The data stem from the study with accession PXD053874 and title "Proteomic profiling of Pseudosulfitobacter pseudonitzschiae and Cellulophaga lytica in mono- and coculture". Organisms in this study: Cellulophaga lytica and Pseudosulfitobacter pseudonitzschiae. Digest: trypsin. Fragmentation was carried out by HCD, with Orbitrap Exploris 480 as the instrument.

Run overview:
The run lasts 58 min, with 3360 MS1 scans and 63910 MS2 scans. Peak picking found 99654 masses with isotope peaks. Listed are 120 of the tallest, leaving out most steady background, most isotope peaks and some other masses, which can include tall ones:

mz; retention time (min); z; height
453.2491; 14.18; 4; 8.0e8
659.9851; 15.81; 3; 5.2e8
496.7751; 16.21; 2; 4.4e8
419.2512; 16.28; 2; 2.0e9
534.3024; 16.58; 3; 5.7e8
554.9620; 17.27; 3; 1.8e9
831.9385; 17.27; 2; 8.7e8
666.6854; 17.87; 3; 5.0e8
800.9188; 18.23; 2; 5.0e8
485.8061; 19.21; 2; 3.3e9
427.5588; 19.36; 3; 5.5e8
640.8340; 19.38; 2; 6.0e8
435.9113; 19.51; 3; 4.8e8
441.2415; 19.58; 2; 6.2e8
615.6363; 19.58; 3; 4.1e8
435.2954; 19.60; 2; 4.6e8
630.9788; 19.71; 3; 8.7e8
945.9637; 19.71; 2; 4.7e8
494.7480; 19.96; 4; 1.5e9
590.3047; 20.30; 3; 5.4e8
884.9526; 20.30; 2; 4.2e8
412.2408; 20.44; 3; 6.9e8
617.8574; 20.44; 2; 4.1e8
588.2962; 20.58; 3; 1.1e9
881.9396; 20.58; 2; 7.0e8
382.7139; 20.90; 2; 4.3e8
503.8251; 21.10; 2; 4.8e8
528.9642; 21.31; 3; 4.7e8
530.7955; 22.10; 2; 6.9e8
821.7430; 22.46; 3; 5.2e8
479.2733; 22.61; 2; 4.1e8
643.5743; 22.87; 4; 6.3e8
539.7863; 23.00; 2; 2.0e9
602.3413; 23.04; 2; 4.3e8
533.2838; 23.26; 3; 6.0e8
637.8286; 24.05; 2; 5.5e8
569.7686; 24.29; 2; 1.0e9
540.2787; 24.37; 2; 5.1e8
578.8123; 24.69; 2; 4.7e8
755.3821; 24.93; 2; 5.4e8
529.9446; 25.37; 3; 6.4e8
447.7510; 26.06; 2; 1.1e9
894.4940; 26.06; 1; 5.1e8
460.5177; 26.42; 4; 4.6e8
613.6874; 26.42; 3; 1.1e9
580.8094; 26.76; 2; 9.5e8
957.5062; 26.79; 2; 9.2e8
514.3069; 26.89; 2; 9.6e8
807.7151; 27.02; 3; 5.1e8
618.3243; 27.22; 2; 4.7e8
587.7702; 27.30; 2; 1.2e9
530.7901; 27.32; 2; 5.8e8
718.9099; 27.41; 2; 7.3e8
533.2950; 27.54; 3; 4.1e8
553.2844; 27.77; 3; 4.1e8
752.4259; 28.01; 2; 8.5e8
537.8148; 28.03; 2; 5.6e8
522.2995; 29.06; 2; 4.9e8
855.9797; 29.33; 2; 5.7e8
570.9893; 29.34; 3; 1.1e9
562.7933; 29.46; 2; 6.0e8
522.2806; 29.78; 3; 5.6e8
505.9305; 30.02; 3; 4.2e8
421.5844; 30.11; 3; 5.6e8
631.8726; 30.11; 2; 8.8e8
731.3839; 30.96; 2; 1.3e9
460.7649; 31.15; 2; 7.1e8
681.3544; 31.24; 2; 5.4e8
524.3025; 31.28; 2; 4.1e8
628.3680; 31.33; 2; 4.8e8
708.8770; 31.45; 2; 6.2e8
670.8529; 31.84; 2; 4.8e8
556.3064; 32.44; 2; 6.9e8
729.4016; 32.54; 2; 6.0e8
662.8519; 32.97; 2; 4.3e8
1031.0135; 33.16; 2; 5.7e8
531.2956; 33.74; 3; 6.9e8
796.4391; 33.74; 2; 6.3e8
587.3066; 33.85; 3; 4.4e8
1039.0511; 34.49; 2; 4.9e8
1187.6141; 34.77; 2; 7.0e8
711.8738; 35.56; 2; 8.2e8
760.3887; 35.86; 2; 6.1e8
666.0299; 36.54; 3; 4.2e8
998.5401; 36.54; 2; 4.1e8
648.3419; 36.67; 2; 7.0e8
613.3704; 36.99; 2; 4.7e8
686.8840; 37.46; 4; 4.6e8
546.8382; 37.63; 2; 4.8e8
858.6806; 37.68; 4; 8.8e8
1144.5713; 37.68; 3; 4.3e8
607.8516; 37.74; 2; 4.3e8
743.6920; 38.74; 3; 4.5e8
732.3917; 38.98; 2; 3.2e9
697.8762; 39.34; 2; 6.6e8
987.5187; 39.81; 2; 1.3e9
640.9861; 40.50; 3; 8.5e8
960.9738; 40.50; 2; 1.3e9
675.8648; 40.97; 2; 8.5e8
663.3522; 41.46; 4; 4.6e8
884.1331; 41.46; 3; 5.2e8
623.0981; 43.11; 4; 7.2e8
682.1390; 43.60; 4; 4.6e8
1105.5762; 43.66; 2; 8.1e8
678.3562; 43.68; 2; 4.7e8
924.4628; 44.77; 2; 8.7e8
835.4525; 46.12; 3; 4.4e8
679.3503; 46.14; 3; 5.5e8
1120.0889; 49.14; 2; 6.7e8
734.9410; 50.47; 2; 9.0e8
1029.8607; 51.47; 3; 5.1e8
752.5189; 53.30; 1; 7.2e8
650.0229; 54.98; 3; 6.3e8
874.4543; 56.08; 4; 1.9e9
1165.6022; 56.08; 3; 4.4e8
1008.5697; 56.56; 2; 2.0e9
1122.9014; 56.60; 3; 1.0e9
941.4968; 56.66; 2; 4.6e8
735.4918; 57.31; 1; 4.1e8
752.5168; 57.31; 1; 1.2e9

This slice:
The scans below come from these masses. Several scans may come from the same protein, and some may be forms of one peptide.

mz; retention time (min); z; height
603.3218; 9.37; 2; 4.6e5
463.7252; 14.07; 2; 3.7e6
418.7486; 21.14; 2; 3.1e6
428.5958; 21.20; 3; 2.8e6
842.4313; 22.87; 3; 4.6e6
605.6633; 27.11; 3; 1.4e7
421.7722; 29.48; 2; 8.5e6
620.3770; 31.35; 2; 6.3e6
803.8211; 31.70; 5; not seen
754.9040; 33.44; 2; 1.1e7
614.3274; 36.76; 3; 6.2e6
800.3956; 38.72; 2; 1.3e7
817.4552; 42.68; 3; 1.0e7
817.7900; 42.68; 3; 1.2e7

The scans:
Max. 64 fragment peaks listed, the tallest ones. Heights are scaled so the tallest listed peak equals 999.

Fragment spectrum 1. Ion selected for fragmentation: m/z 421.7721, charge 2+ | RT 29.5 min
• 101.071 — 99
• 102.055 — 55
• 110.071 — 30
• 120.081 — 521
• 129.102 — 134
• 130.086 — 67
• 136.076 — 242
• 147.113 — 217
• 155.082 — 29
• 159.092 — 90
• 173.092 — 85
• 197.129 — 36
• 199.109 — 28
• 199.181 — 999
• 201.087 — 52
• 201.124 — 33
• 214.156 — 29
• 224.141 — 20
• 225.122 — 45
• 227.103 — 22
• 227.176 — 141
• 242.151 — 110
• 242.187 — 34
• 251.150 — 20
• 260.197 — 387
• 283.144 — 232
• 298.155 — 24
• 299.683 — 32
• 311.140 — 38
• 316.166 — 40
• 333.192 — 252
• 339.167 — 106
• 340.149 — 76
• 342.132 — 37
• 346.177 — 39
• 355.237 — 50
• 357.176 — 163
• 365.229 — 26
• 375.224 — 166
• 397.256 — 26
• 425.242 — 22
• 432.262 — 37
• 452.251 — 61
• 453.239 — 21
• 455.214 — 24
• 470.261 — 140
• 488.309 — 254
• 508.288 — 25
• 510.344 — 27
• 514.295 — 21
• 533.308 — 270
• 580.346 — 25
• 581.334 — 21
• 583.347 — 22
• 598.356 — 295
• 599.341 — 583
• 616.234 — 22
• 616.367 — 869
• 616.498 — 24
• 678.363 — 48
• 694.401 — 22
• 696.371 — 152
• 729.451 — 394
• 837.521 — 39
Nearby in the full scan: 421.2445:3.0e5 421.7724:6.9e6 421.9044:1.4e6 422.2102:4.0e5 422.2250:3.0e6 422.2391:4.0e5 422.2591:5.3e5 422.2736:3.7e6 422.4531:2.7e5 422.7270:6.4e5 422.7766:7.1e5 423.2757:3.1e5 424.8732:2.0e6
Peptide call: LIQLDLK, firm, 99%
Ions assigned: 199.181: a2, 616.367: y5, 599.341: y5-NH3, 729.451: y6, 260.197: y2, 598.356: y5-H2O, 488.309: y4, 147.113: y1, 375.224: y3, 357.176: int. QLD, 227.176: b2, 470.261: int. IQLD, 129.102: y1-H2O, 242.151: int. IQ, 101.071: Q immonium, 130.086: y1-NH3, 355.237: b3, 242.187: y2-H2O, 299.683: y5-H2O++, 214.156: int. IQ-CO, 365.229: y6++, 583.347: b5

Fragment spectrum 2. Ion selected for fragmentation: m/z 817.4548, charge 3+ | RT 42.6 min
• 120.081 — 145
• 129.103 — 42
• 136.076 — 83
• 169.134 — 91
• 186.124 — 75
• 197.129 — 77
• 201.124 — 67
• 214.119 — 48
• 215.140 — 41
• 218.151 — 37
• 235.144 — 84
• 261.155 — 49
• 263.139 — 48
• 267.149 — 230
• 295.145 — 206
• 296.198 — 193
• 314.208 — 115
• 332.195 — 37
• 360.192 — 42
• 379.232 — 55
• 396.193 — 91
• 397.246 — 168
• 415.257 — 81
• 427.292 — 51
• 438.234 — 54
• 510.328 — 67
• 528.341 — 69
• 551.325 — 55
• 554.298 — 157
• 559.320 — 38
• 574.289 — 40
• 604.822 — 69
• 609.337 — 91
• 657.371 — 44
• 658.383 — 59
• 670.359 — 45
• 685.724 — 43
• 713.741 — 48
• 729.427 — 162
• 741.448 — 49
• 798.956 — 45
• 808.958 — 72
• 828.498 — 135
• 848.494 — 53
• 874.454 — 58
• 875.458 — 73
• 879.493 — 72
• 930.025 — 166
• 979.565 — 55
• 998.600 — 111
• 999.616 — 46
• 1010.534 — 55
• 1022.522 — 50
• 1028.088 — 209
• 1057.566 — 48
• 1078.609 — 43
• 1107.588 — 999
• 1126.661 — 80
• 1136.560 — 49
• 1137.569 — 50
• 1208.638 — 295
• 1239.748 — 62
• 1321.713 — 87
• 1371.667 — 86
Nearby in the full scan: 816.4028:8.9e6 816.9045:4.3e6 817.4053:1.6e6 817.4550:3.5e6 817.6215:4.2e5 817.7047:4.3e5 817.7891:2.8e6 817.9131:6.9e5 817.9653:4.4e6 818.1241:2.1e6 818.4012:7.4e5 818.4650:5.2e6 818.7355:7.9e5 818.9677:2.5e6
Peptide call: FFTPVYVDNKLQGIVGLNLNAK, firm, 99%
Ions assigned: 267.149: a2, 1028.088: y19++, 295.145: b2, 930.025: y17++, 729.427: y7, 120.081: F immonium, 828.498: y8, 998.600: y10, 396.193: b3, 136.076: Y immonium, 1126.661: y11, 201.124: y2-NH3, 1239.748: y12, 979.565: y18++, 848.494: y16++, 741.448: y14++, 798.956: y15++, 1078.609: y20++, 685.724: y19+++, 360.192: int. PVY, 129.103: y1-H2O, 574.289: int. PVYVD, 559.320: y5, 332.195: y3, 218.151: y2
Another precursor seems to contribute: LSILTPMGTAVIGYAK/2 at m/z 817.96, with 314.208: b3, 427.292: b4, 438.234: y4, 528.341: b5, 551.325: y5, 879.493: y9, 1010.534: y10, 1107.588: y11, 1208.638: y12

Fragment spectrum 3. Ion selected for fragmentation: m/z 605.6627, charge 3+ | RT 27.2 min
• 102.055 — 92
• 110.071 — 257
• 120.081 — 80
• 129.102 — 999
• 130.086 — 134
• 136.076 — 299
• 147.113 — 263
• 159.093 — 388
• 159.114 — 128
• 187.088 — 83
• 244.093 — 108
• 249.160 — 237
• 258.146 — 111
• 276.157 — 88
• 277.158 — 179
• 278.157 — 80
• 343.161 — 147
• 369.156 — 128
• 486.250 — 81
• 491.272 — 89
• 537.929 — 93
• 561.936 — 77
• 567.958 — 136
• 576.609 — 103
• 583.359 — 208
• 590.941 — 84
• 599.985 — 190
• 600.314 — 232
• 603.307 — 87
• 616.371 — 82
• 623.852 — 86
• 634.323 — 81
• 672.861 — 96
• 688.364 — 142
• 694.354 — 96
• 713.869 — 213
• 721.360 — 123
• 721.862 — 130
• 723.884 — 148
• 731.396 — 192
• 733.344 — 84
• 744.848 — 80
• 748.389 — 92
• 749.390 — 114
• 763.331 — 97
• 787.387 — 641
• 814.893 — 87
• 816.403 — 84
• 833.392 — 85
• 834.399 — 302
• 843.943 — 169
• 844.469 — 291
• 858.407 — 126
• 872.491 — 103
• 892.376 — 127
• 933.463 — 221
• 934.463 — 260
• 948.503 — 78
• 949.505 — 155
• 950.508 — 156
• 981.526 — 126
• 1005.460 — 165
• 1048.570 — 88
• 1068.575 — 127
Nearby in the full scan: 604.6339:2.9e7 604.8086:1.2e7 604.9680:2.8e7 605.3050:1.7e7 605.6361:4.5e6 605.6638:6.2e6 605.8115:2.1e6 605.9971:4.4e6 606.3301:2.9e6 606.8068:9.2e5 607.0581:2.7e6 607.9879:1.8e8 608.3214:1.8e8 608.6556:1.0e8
Peptide call: KNEVYISHLDLNIEK, firm, 99%
Ions assigned: 129.102: y1-H2O, 136.076: Y immonium, 844.469: y7, 147.113: y1, 110.071: H immonium, 600.314: b10++, 713.869: b12++, 731.396: y6, 599.985: prec-NH3+++, 843.943: y14++, 343.161: int. NEV, 130.086: y1-NH3, 1068.575: y9, 981.526: y8, 258.146: y2-H2O, 672.861: y11++, 102.055: E immonium, 491.272: y8++, 276.157: y2, 616.371: y5, 634.323: b5, 486.250: b8++
Another precursor seems to contribute: ALKVGNPMLEDTDMGPK/3 at m/z 605.97, with 583.359: b6, 763.331: y7, 892.376: y8, 1005.460: y9

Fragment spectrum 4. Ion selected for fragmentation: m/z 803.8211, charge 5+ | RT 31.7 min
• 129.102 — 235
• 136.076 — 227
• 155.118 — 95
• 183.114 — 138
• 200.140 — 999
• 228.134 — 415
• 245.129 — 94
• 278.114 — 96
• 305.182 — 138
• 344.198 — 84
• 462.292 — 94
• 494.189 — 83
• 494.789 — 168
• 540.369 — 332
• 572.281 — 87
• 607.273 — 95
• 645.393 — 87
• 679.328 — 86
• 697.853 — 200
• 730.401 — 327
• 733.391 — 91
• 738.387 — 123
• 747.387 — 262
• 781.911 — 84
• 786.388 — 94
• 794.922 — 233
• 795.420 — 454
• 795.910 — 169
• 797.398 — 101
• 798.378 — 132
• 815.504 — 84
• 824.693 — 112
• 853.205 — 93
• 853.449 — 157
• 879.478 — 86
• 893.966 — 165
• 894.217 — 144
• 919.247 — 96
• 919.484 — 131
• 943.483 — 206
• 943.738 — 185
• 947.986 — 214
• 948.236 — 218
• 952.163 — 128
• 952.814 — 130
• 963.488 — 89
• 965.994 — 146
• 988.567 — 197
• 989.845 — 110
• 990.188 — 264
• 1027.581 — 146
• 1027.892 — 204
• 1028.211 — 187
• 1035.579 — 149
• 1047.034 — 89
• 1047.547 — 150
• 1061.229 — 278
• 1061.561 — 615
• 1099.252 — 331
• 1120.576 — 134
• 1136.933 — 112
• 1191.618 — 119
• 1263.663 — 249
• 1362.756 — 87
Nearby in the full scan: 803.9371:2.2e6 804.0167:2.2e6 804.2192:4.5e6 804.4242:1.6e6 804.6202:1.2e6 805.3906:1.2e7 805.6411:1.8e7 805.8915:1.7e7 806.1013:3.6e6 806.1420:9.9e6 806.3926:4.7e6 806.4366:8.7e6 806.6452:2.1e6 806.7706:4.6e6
Peptide call: NLDTYNLTLLNSKGEVFYGDHNNLYKPSKVDLTTK, good, 90%
Ions assigned: 200.140: a2, 1061.561: y28+++ 13C, 228.134: b2, 1061.229: y28+++, 990.188: y26+++ 13C, 747.387: y19+++, 129.102: y1-H2O, 136.076: Y immonium, 988.567: y9, 494.789: y9++, 1120.576: y19++, 1136.933: y30+++, 989.845: y26+++, 607.273: b5, 462.292: y4, 1047.034: y18++, 879.478: y15++, 494.189: int. DTYN

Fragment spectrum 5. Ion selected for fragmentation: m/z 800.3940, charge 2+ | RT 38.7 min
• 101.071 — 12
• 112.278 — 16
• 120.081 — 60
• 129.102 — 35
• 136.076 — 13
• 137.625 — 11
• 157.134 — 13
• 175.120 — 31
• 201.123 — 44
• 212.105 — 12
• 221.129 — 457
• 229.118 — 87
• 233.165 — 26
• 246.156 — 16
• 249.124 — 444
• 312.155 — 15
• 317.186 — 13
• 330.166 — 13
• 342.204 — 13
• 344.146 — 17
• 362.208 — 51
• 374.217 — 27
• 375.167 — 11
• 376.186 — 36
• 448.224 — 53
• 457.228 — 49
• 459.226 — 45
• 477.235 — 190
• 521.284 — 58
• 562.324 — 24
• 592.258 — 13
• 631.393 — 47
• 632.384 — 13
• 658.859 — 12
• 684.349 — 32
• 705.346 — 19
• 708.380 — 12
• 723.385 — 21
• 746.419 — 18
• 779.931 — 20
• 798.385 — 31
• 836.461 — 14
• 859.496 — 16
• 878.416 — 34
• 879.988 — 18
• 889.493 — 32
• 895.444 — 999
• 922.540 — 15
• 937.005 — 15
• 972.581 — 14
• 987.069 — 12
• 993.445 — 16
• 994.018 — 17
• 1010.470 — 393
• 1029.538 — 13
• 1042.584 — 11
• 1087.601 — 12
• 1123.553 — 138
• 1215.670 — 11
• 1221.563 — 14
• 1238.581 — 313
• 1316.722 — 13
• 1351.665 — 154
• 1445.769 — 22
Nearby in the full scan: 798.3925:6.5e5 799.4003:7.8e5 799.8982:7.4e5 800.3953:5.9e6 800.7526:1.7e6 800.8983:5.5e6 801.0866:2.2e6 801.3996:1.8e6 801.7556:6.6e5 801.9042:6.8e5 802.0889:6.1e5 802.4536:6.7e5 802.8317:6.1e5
Peptide call: TFIDIDPNYFQAR, firm, 99%
Ions assigned: 895.444: y7, 221.129: a2, 249.124: b2, 1010.470: y8, 1238.581: y10, 477.235: b4, 1351.665: y11, 1123.553: y9, 229.118: int. ID, 120.081: F immonium, 521.284: y4, 448.224: y7++, 362.208: b3, 457.228: int. IDID, 459.226: b4-H2O, 201.123: int. ID-CO, 376.186: int. FID, 878.416: y7-NH3, 684.349: y5, 175.120: y1, 798.385: y6, 374.217: y3, 705.346: b6, 344.146: int. DID, 246.156: y2, 993.445: y8-NH3, 1221.563: y10-NH3, 342.204: int. IDI, 136.076: Y immonium, 101.071: Q immonium, 212.105: int. PN, 375.167: int. PNY

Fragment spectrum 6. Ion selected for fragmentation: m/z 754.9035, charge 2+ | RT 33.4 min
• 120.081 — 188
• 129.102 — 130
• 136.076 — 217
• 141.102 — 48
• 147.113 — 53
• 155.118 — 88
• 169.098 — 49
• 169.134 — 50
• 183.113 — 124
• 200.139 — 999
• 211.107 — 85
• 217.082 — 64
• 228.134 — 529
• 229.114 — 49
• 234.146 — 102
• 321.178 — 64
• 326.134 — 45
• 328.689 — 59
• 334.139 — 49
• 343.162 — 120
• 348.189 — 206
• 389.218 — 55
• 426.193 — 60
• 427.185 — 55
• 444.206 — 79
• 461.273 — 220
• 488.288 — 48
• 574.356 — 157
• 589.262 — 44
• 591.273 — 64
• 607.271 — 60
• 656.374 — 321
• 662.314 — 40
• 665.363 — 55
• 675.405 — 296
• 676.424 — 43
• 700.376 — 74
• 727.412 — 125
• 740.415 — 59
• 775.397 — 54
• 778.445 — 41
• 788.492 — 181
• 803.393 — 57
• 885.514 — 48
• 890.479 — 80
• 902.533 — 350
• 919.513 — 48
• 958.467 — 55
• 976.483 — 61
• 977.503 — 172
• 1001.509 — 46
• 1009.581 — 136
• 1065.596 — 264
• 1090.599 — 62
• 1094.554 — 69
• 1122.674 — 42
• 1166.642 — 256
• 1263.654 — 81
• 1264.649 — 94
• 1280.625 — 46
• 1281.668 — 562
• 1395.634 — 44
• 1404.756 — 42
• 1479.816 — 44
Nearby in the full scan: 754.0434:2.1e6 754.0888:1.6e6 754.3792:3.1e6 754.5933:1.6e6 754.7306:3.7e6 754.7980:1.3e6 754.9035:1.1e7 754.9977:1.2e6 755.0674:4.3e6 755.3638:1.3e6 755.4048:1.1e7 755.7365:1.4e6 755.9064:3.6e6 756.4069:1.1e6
Peptide call: NLDTYNLTLLNSK, firm, 99%
Ions assigned: 200.139: a2, 1281.668: y11, 228.134: b2, 902.533: y8, 675.405: y6, 1065.596: y9, 1166.642: y10, 461.273: y4, 136.076: Y immonium, 348.189: y3, 788.492: y7, 574.356: y5, 129.102: y1-H2O, 343.162: b3, 234.146: y2, 1264.649: y11-NH3, 211.107: b2-NH3, 1263.654: y11-H2O, 444.206: b4, 217.082: int. DT, 607.271: b5, 427.185: b4-NH3, 147.113: y1, 885.514: y8-NH3, 326.134: b3-NH3, 589.262: b5-H2O
Another precursor seems to contribute: VQGFTEIGSGPVISYAPAVQNK/3 at m/z 754.73, with 389.218: y3, 656.374: y6, 662.314: b6, 727.412: y7, 775.397: b7, 890.479: y8, 977.503: y9

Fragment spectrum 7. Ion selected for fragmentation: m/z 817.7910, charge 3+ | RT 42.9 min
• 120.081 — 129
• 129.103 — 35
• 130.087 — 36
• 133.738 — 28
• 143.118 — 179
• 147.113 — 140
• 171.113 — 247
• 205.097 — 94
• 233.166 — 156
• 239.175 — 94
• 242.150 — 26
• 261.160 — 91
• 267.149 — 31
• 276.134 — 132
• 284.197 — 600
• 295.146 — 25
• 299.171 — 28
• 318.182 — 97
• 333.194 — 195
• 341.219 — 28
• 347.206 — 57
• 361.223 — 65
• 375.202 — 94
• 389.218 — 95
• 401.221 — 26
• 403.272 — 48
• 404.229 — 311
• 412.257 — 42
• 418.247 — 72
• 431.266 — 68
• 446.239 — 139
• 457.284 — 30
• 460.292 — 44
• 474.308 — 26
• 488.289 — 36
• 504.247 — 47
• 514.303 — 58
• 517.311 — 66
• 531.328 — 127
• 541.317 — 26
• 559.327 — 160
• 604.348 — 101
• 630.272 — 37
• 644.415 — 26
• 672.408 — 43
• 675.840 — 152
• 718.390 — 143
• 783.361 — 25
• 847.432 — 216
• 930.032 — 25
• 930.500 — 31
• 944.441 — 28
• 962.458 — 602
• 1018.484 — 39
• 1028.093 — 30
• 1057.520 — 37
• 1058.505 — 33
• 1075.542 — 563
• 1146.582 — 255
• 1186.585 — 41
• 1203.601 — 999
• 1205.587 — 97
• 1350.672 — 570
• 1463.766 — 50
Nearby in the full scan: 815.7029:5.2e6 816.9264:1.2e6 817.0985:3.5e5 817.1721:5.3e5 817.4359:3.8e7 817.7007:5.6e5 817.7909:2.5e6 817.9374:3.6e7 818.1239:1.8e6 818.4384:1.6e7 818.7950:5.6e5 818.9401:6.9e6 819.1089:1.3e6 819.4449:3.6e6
Peptide call: FFTPVYVDNKLQGIVGLNLNAK at M+1, tentative, 55%; or none of these, tentative, 45%
Ions assigned: 559.327: y5, 147.113: y1, 120.081: F immonium, 672.408: y6, 130.087: y1-NH3, 129.103: y1-H2O, 267.149: a2, 1028.093: y19++, 930.032: y17++, 295.146: b2

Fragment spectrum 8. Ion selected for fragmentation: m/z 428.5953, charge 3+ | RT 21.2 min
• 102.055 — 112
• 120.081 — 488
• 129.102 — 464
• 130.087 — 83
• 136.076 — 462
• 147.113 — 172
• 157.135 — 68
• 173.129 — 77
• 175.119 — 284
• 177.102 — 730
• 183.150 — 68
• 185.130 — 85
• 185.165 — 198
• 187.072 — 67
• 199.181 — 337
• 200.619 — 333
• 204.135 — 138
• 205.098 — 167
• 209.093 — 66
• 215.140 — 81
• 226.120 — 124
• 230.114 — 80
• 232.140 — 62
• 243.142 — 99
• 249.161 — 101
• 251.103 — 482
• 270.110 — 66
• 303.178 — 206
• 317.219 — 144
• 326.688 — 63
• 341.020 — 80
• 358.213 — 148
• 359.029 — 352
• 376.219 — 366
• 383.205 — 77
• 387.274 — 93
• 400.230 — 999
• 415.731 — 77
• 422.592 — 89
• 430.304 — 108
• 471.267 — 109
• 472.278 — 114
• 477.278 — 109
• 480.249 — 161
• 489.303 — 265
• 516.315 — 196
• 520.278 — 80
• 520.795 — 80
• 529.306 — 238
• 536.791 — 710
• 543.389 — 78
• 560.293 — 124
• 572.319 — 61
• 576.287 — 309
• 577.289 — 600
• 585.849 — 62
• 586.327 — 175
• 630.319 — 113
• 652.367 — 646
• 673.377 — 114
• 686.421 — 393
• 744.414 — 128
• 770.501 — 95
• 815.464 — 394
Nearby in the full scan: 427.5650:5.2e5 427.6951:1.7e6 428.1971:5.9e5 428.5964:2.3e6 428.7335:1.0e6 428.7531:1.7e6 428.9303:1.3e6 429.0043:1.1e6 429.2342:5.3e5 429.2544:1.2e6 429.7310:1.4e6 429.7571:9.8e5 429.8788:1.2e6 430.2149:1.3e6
Peptide call: LINKEGIEVIR, firm, 99%
Ions assigned: 815.464: y7, 686.421: y6, 376.219: b7-NH3++, 199.181: a2, 175.119: y1, 529.306: y9++, 516.315: y4, 102.055: E immonium, 387.274: y3, 422.592: prec-H2O+++, 520.795: y9-NH3++, 585.849: y10++

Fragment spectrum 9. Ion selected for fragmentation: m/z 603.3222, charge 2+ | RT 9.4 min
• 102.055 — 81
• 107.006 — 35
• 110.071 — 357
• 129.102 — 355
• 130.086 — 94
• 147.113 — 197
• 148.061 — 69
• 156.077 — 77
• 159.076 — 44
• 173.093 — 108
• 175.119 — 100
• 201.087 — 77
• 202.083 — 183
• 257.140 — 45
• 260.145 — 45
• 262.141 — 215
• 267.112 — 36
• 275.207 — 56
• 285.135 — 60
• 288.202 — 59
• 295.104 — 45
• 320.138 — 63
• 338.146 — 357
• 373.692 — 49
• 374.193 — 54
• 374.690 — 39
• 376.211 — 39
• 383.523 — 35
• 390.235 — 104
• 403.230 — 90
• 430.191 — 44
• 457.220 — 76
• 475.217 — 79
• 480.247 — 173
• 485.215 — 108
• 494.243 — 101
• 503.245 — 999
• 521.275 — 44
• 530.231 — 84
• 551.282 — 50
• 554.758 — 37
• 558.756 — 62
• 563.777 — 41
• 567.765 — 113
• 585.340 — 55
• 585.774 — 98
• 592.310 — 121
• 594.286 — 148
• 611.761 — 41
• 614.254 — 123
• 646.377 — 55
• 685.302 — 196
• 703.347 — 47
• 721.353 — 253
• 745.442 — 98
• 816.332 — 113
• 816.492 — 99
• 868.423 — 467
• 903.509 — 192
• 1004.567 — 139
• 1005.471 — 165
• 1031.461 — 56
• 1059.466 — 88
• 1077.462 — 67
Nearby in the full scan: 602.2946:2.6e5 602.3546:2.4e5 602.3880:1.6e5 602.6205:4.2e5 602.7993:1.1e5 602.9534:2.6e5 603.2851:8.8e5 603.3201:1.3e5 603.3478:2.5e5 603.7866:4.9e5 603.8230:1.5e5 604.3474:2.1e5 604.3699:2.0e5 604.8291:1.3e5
Peptide call: SNTSAVEIEKK, good, 90%
Ions assigned: 129.102: y1-H2O, 147.113: y1, 903.509: y8, 202.083: b2, 1004.567: y9, 816.492: y7, 745.442: y6, 130.086: y1-NH3, 102.055: E immonium, 275.207: y2, 646.377: y5
Another precursor seems to contribute: AEHFEAMKDK/2 at m/z 603.28, with 201.087: b2, 262.141: y2, 338.146: b3, 390.235: y3, 485.215: b4, 521.275: y4, 592.310: y5, 614.254: b5, 721.353: y6, 816.332: b7, 868.423: y7

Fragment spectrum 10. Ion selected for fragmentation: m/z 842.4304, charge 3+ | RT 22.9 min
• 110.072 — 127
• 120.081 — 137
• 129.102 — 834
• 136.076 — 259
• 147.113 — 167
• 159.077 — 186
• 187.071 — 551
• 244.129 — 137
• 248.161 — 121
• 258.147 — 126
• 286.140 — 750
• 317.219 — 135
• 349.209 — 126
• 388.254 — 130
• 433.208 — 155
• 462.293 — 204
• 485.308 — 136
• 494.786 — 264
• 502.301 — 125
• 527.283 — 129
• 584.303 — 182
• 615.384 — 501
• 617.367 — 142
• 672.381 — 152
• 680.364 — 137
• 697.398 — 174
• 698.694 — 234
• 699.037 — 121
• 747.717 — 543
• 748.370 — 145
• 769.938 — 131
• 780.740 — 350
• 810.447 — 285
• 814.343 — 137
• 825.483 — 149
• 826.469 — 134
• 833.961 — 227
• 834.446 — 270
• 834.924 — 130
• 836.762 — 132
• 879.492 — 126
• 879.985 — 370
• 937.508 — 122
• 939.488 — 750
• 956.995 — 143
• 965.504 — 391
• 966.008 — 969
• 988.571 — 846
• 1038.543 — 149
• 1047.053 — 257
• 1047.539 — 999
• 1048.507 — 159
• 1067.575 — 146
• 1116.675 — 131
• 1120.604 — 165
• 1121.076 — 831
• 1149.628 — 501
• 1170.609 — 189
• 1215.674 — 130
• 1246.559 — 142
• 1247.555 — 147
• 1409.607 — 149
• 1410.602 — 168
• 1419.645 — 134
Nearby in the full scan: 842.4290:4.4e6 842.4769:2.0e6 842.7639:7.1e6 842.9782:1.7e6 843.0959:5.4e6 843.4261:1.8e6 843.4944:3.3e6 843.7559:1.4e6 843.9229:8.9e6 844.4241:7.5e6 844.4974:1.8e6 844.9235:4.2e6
Against scan 4, this peptide measures about 1489.80 Da lighter. The peaks in common include that scan's y4, y9, y9++, y15++ and y18++.
Peptide call: GEVFYGDHNNLYKPSKVDLTTK, firm, 99%
Ions assigned: 988.571: y9, 129.102: y1-H2O, 286.140: b3, 187.071: b2, 965.504: y17++, 494.786: y9++, 136.076: Y immonium, 1047.053: y18++, 462.293: y4, 159.077: a2, 1410.602: b12 13C, 147.113: y1, 433.208: b4, 1409.607: b12, 1247.555: b11 13C, 956.995: y17-NH3++, 1246.559: b11, 120.081: F immonium, 836.762: prec-NH3+++, 1116.675: y10, 527.283: int. PSKVD, 110.072: H immonium, 349.209: y3, 879.492: y15++, 258.147: a3, 502.301: int. LYKP, 248.161: y2

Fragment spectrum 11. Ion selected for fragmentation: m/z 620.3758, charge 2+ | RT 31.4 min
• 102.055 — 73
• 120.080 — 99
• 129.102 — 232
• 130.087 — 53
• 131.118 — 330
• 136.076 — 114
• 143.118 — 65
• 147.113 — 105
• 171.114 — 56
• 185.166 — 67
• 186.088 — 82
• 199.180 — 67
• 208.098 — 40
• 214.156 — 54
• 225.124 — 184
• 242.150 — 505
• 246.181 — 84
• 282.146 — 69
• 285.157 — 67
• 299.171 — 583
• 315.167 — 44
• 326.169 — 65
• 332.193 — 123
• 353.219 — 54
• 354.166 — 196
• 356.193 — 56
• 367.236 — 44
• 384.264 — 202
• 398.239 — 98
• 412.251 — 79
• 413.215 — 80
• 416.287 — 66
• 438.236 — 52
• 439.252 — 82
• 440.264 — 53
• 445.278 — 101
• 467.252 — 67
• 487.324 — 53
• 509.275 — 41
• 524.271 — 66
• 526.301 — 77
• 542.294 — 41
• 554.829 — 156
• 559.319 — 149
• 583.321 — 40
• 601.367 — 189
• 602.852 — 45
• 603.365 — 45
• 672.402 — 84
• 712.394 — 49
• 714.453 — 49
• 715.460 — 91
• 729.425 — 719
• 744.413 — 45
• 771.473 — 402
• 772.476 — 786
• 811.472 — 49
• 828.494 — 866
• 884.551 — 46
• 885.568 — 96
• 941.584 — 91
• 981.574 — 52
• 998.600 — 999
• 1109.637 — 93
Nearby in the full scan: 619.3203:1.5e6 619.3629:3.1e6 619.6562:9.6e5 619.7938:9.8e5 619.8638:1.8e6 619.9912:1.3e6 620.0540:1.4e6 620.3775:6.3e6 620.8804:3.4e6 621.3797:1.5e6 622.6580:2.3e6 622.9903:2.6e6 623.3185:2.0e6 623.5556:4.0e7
Against scan 2, this peptide measures about 1210.61 Da lighter. The peaks in common include that scan's y3, y5, y7, y8 and y10.
Peptide call: LQGIVGLNLNAK, firm, 99%
Ions assigned: 998.600: y10, 828.494: y8, 729.425: y7, 299.171: b3, 242.150: b2, 129.102: y1-H2O, 225.124: b2-NH3, 559.319: y5, 332.193: y3, 147.113: y1, 445.278: y4, 398.239: int. QGIV, 1109.637: y11-NH3, 941.584: y9, 672.402: y6, 186.088: int. QG, 413.215: int. NLNA, 412.251: b4, 282.146: b3-NH3, 285.157: int. GLN, 143.118: int. GI-CO, 171.114: int. GI, 214.156: a2, 130.087: y1-NH3, 981.574: y10-NH3, 811.472: y8-NH3, 712.394: y7-NH3, 315.167: y3-NH3, 542.294: y5-NH3

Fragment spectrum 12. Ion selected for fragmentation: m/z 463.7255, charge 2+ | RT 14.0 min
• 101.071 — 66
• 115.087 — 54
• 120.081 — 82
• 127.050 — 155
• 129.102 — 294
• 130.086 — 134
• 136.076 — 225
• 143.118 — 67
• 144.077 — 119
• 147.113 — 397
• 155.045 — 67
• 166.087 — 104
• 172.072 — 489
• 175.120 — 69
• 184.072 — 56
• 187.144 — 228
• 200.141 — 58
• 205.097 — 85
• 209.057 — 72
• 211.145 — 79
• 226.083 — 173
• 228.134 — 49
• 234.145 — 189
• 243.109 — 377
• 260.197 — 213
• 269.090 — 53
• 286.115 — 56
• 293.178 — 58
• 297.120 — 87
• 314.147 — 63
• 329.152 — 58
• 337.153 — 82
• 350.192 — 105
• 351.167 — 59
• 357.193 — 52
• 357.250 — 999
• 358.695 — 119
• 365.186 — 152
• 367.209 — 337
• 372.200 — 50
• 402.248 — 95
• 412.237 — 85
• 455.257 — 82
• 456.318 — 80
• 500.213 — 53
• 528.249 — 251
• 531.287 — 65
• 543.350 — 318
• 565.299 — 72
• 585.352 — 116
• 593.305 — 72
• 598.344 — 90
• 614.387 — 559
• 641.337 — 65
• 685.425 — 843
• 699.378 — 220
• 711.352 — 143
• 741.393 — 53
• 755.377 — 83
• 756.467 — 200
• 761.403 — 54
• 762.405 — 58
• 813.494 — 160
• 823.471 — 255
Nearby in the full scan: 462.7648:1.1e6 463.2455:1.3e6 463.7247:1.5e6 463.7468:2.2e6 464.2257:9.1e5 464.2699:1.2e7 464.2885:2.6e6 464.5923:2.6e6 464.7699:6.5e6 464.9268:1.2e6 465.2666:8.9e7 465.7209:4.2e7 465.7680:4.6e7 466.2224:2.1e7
Peptide call: GNNIYMSK, firm, 99%
Ions assigned: 172.072: b2, 147.113: y1, 129.102: y1-H2O, 528.249: y4, 136.076: Y immonium, 234.145: y2, 365.186: y3, 130.086: y1-NH3, 144.077: a2, 755.377: y6, 155.045: b2-NH3, 641.337: y5, 286.115: b3, 269.090: b3-NH3
Another precursor seems to contribute: NGAAASVPLK/2 at m/z 464.27, with 243.109: b3, 260.197: y2, 314.147: b4, 357.250: y3, 456.318: y4, 543.350: y5, 614.387: y6, 685.425: y7, 756.467: y8

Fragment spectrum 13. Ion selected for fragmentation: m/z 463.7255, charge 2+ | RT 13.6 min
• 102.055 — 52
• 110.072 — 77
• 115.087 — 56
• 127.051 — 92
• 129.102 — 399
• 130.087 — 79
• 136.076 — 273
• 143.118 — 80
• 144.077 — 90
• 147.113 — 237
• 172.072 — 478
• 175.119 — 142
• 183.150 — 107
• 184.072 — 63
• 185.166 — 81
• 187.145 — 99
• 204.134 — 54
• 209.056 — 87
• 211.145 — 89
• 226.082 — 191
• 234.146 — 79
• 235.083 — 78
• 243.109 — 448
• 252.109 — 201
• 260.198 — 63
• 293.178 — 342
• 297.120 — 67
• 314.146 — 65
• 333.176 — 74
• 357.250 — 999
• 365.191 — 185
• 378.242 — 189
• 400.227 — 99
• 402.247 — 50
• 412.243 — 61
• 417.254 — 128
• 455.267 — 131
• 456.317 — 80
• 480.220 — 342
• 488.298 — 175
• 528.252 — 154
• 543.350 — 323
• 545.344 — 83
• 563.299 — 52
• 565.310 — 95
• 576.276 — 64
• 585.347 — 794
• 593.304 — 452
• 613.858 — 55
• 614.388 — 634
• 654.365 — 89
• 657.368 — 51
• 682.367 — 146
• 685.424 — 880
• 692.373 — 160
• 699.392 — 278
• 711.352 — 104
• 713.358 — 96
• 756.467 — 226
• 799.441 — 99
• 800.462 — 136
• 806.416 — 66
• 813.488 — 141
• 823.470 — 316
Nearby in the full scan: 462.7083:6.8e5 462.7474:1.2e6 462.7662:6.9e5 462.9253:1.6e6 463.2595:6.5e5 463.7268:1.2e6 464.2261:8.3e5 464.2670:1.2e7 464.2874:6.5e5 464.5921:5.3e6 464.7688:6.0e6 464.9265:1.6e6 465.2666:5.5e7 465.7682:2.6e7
The same precursor as scan 12 and at about the same time. The peaks in common include that scan's b2, y1, y2, y3 and y4.
Peptide call: GNNIYMSK, good, 90%
Ions assigned: 172.072: b2, 129.102: y1-H2O, 136.076: Y immonium, 147.113: y1, 365.191: y3, 528.252: y4, 144.077: a2, 130.087: y1-NH3, 234.146: y2
Another precursor seems to contribute: NHIDLVNPANKR/3 at m/z 464.26, with 175.119: y1, 252.109: b2, 480.220: b4, 488.298: y4, 585.347: y5, 593.304: b5, 692.373: b6, 699.392: y6, 806.416: b7

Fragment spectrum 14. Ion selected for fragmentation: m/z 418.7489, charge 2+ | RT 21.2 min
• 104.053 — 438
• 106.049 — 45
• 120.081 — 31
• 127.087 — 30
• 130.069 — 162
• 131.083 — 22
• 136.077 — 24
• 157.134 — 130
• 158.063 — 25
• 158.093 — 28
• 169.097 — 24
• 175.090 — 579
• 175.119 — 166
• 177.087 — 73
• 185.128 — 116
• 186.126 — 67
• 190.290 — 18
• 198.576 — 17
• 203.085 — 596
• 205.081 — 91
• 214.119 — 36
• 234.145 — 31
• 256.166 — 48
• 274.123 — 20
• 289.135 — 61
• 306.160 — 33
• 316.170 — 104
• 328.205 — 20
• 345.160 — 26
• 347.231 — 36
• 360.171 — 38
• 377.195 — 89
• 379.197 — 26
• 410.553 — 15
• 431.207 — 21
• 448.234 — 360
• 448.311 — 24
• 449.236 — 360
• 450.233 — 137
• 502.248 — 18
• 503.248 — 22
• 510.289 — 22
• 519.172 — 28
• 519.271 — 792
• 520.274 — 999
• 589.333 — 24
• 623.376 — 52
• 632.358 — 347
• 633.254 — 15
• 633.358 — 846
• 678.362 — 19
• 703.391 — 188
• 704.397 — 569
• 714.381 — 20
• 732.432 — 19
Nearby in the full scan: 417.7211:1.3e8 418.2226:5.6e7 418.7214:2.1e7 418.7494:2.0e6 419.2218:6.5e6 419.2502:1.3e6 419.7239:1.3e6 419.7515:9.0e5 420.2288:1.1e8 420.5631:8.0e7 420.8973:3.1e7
Peptide call: NVLYISK, tentative, 50%; or none of these, tentative, 50%
Ions assigned: 186.126: a2, 623.376: y5, 347.231: y3, 214.119: b2, 234.145: y2, 136.077: Y immonium, 510.289: y4
Another precursor seems to contribute: MAIAAAMR/2 at m/z 417.72, with 175.119: y1, 203.085: b2, 306.160: y2, 316.170: b3, 377.195: y3, 448.234: y4, 519.271: y5, 632.358: y6, 703.391: y7

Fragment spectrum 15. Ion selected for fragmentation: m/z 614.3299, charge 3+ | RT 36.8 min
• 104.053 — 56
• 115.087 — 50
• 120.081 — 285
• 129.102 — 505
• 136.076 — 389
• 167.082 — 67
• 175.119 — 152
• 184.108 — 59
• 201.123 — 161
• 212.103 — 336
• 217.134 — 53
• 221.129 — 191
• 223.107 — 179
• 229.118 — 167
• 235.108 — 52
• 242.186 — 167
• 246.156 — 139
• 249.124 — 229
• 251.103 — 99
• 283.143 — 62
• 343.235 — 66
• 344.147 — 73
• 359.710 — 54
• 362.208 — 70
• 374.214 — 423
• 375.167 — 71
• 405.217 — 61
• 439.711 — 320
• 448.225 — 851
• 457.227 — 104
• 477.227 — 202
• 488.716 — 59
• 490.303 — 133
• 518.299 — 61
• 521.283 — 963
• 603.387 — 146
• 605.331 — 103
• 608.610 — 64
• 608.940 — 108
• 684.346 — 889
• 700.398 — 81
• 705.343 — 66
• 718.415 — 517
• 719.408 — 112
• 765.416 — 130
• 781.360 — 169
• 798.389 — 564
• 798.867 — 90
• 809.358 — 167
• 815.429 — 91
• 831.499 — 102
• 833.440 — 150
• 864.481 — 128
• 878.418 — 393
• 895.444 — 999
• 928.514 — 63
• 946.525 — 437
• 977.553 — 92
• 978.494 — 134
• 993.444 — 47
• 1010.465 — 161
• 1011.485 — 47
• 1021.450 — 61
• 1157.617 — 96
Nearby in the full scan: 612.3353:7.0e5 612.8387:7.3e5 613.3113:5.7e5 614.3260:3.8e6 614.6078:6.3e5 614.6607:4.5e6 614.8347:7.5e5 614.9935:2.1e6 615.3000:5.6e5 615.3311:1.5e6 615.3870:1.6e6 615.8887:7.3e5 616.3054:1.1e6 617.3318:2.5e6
Against scan 5, the neutral mass is about 241.19 Da heavier. Recurring here: that scan's y2, y3, y4, y5, y6, y7, y7++ and y8. Moved by the same mass: scan 5's b4 to 718.415 (b6 here), b6 to 946.525 (b8 here).
Peptide call: LKTFIDIDPNYFQAR, good, 90%
Ions assigned: 895.444: y7, 521.283: y4, 684.346: y5, 448.225: y7++, 798.389: y6, 718.415: b6, 946.525: b8, 374.214: y3, 878.418: y7-NH3, 136.076: Y immonium, 212.103: int. PN, 439.711: y7-NH3++, 120.081: F immonium, 249.124: int. TF, 221.129: int. TF-CO, 781.360: y6-NH3, 229.118: int. ID, 242.186: b2, 1010.465: y8, 201.123: int. ID-CO, 175.119: y1, 603.387: b5, 246.156: y2, 490.303: b4, 457.227: int. IDID, 831.499: b7, 1157.617: b10, 700.398: b6-H2O, 344.147: int. DID, 375.167: int. PNY, 362.208: int. TFI, 343.235: b3, 928.514: b8-H2O, 184.108: int. PN-CO, 359.710: b6++, 993.444: y8-NH3

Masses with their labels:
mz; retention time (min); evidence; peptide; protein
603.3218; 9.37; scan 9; SNTSAVEIEKK; histidine kinase (F0RDX7)
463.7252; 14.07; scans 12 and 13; GNNIYMSK; histidine kinase (F0RDX7)
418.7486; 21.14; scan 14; NVLYISK (only a guess); histidine kinase (F0RDX7), if the peptide is right
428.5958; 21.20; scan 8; LINKEGIEVIR; histidine kinase (F0RDX7)
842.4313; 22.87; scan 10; GEVFYGDHNNLYKPSKVDLTTK; histidine kinase (F0RDX7)
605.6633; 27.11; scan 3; KNEVYISHLDLNIEK; histidine kinase (F0RDX7)
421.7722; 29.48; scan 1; LIQLDLK; histidine kinase (F0RDX7)
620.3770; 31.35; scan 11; LQGIVGLNLNAK; histidine kinase (F0RDX7)
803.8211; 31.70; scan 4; NLDTYNLTLLNSKGEVFYGDHNNLYKPSKVDLTTK; histidine kinase (F0RDX7)
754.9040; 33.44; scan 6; NLDTYNLTLLNSK; histidine kinase (F0RDX7)
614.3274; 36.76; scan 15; LKTFIDIDPNYFQAR; histidine kinase (F0RDX7)
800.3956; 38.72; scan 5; TFIDIDPNYFQAR; histidine kinase (F0RDX7)
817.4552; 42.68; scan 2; FFTPVYVDNKLQGIVGLNLNAK; histidine kinase (F0RDX7)
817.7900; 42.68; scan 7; FFTPVYVDNKLQGIVGLNLNAK at M+1 (uncertain); histidine kinase (F0RDX7), if the peptide is right

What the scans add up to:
- Scans 1, 2, 3, 4, 5, 6, 8, 9, 10, 11, 12, 13 and 15: 12 peptides of histidine kinase (Celly_3115, F0RDX7). These scans cover residues 71-114, 143-157, 170-191, 196-230 and 234-241 of its 519 residues. Scans 7 and 14 may belong here too.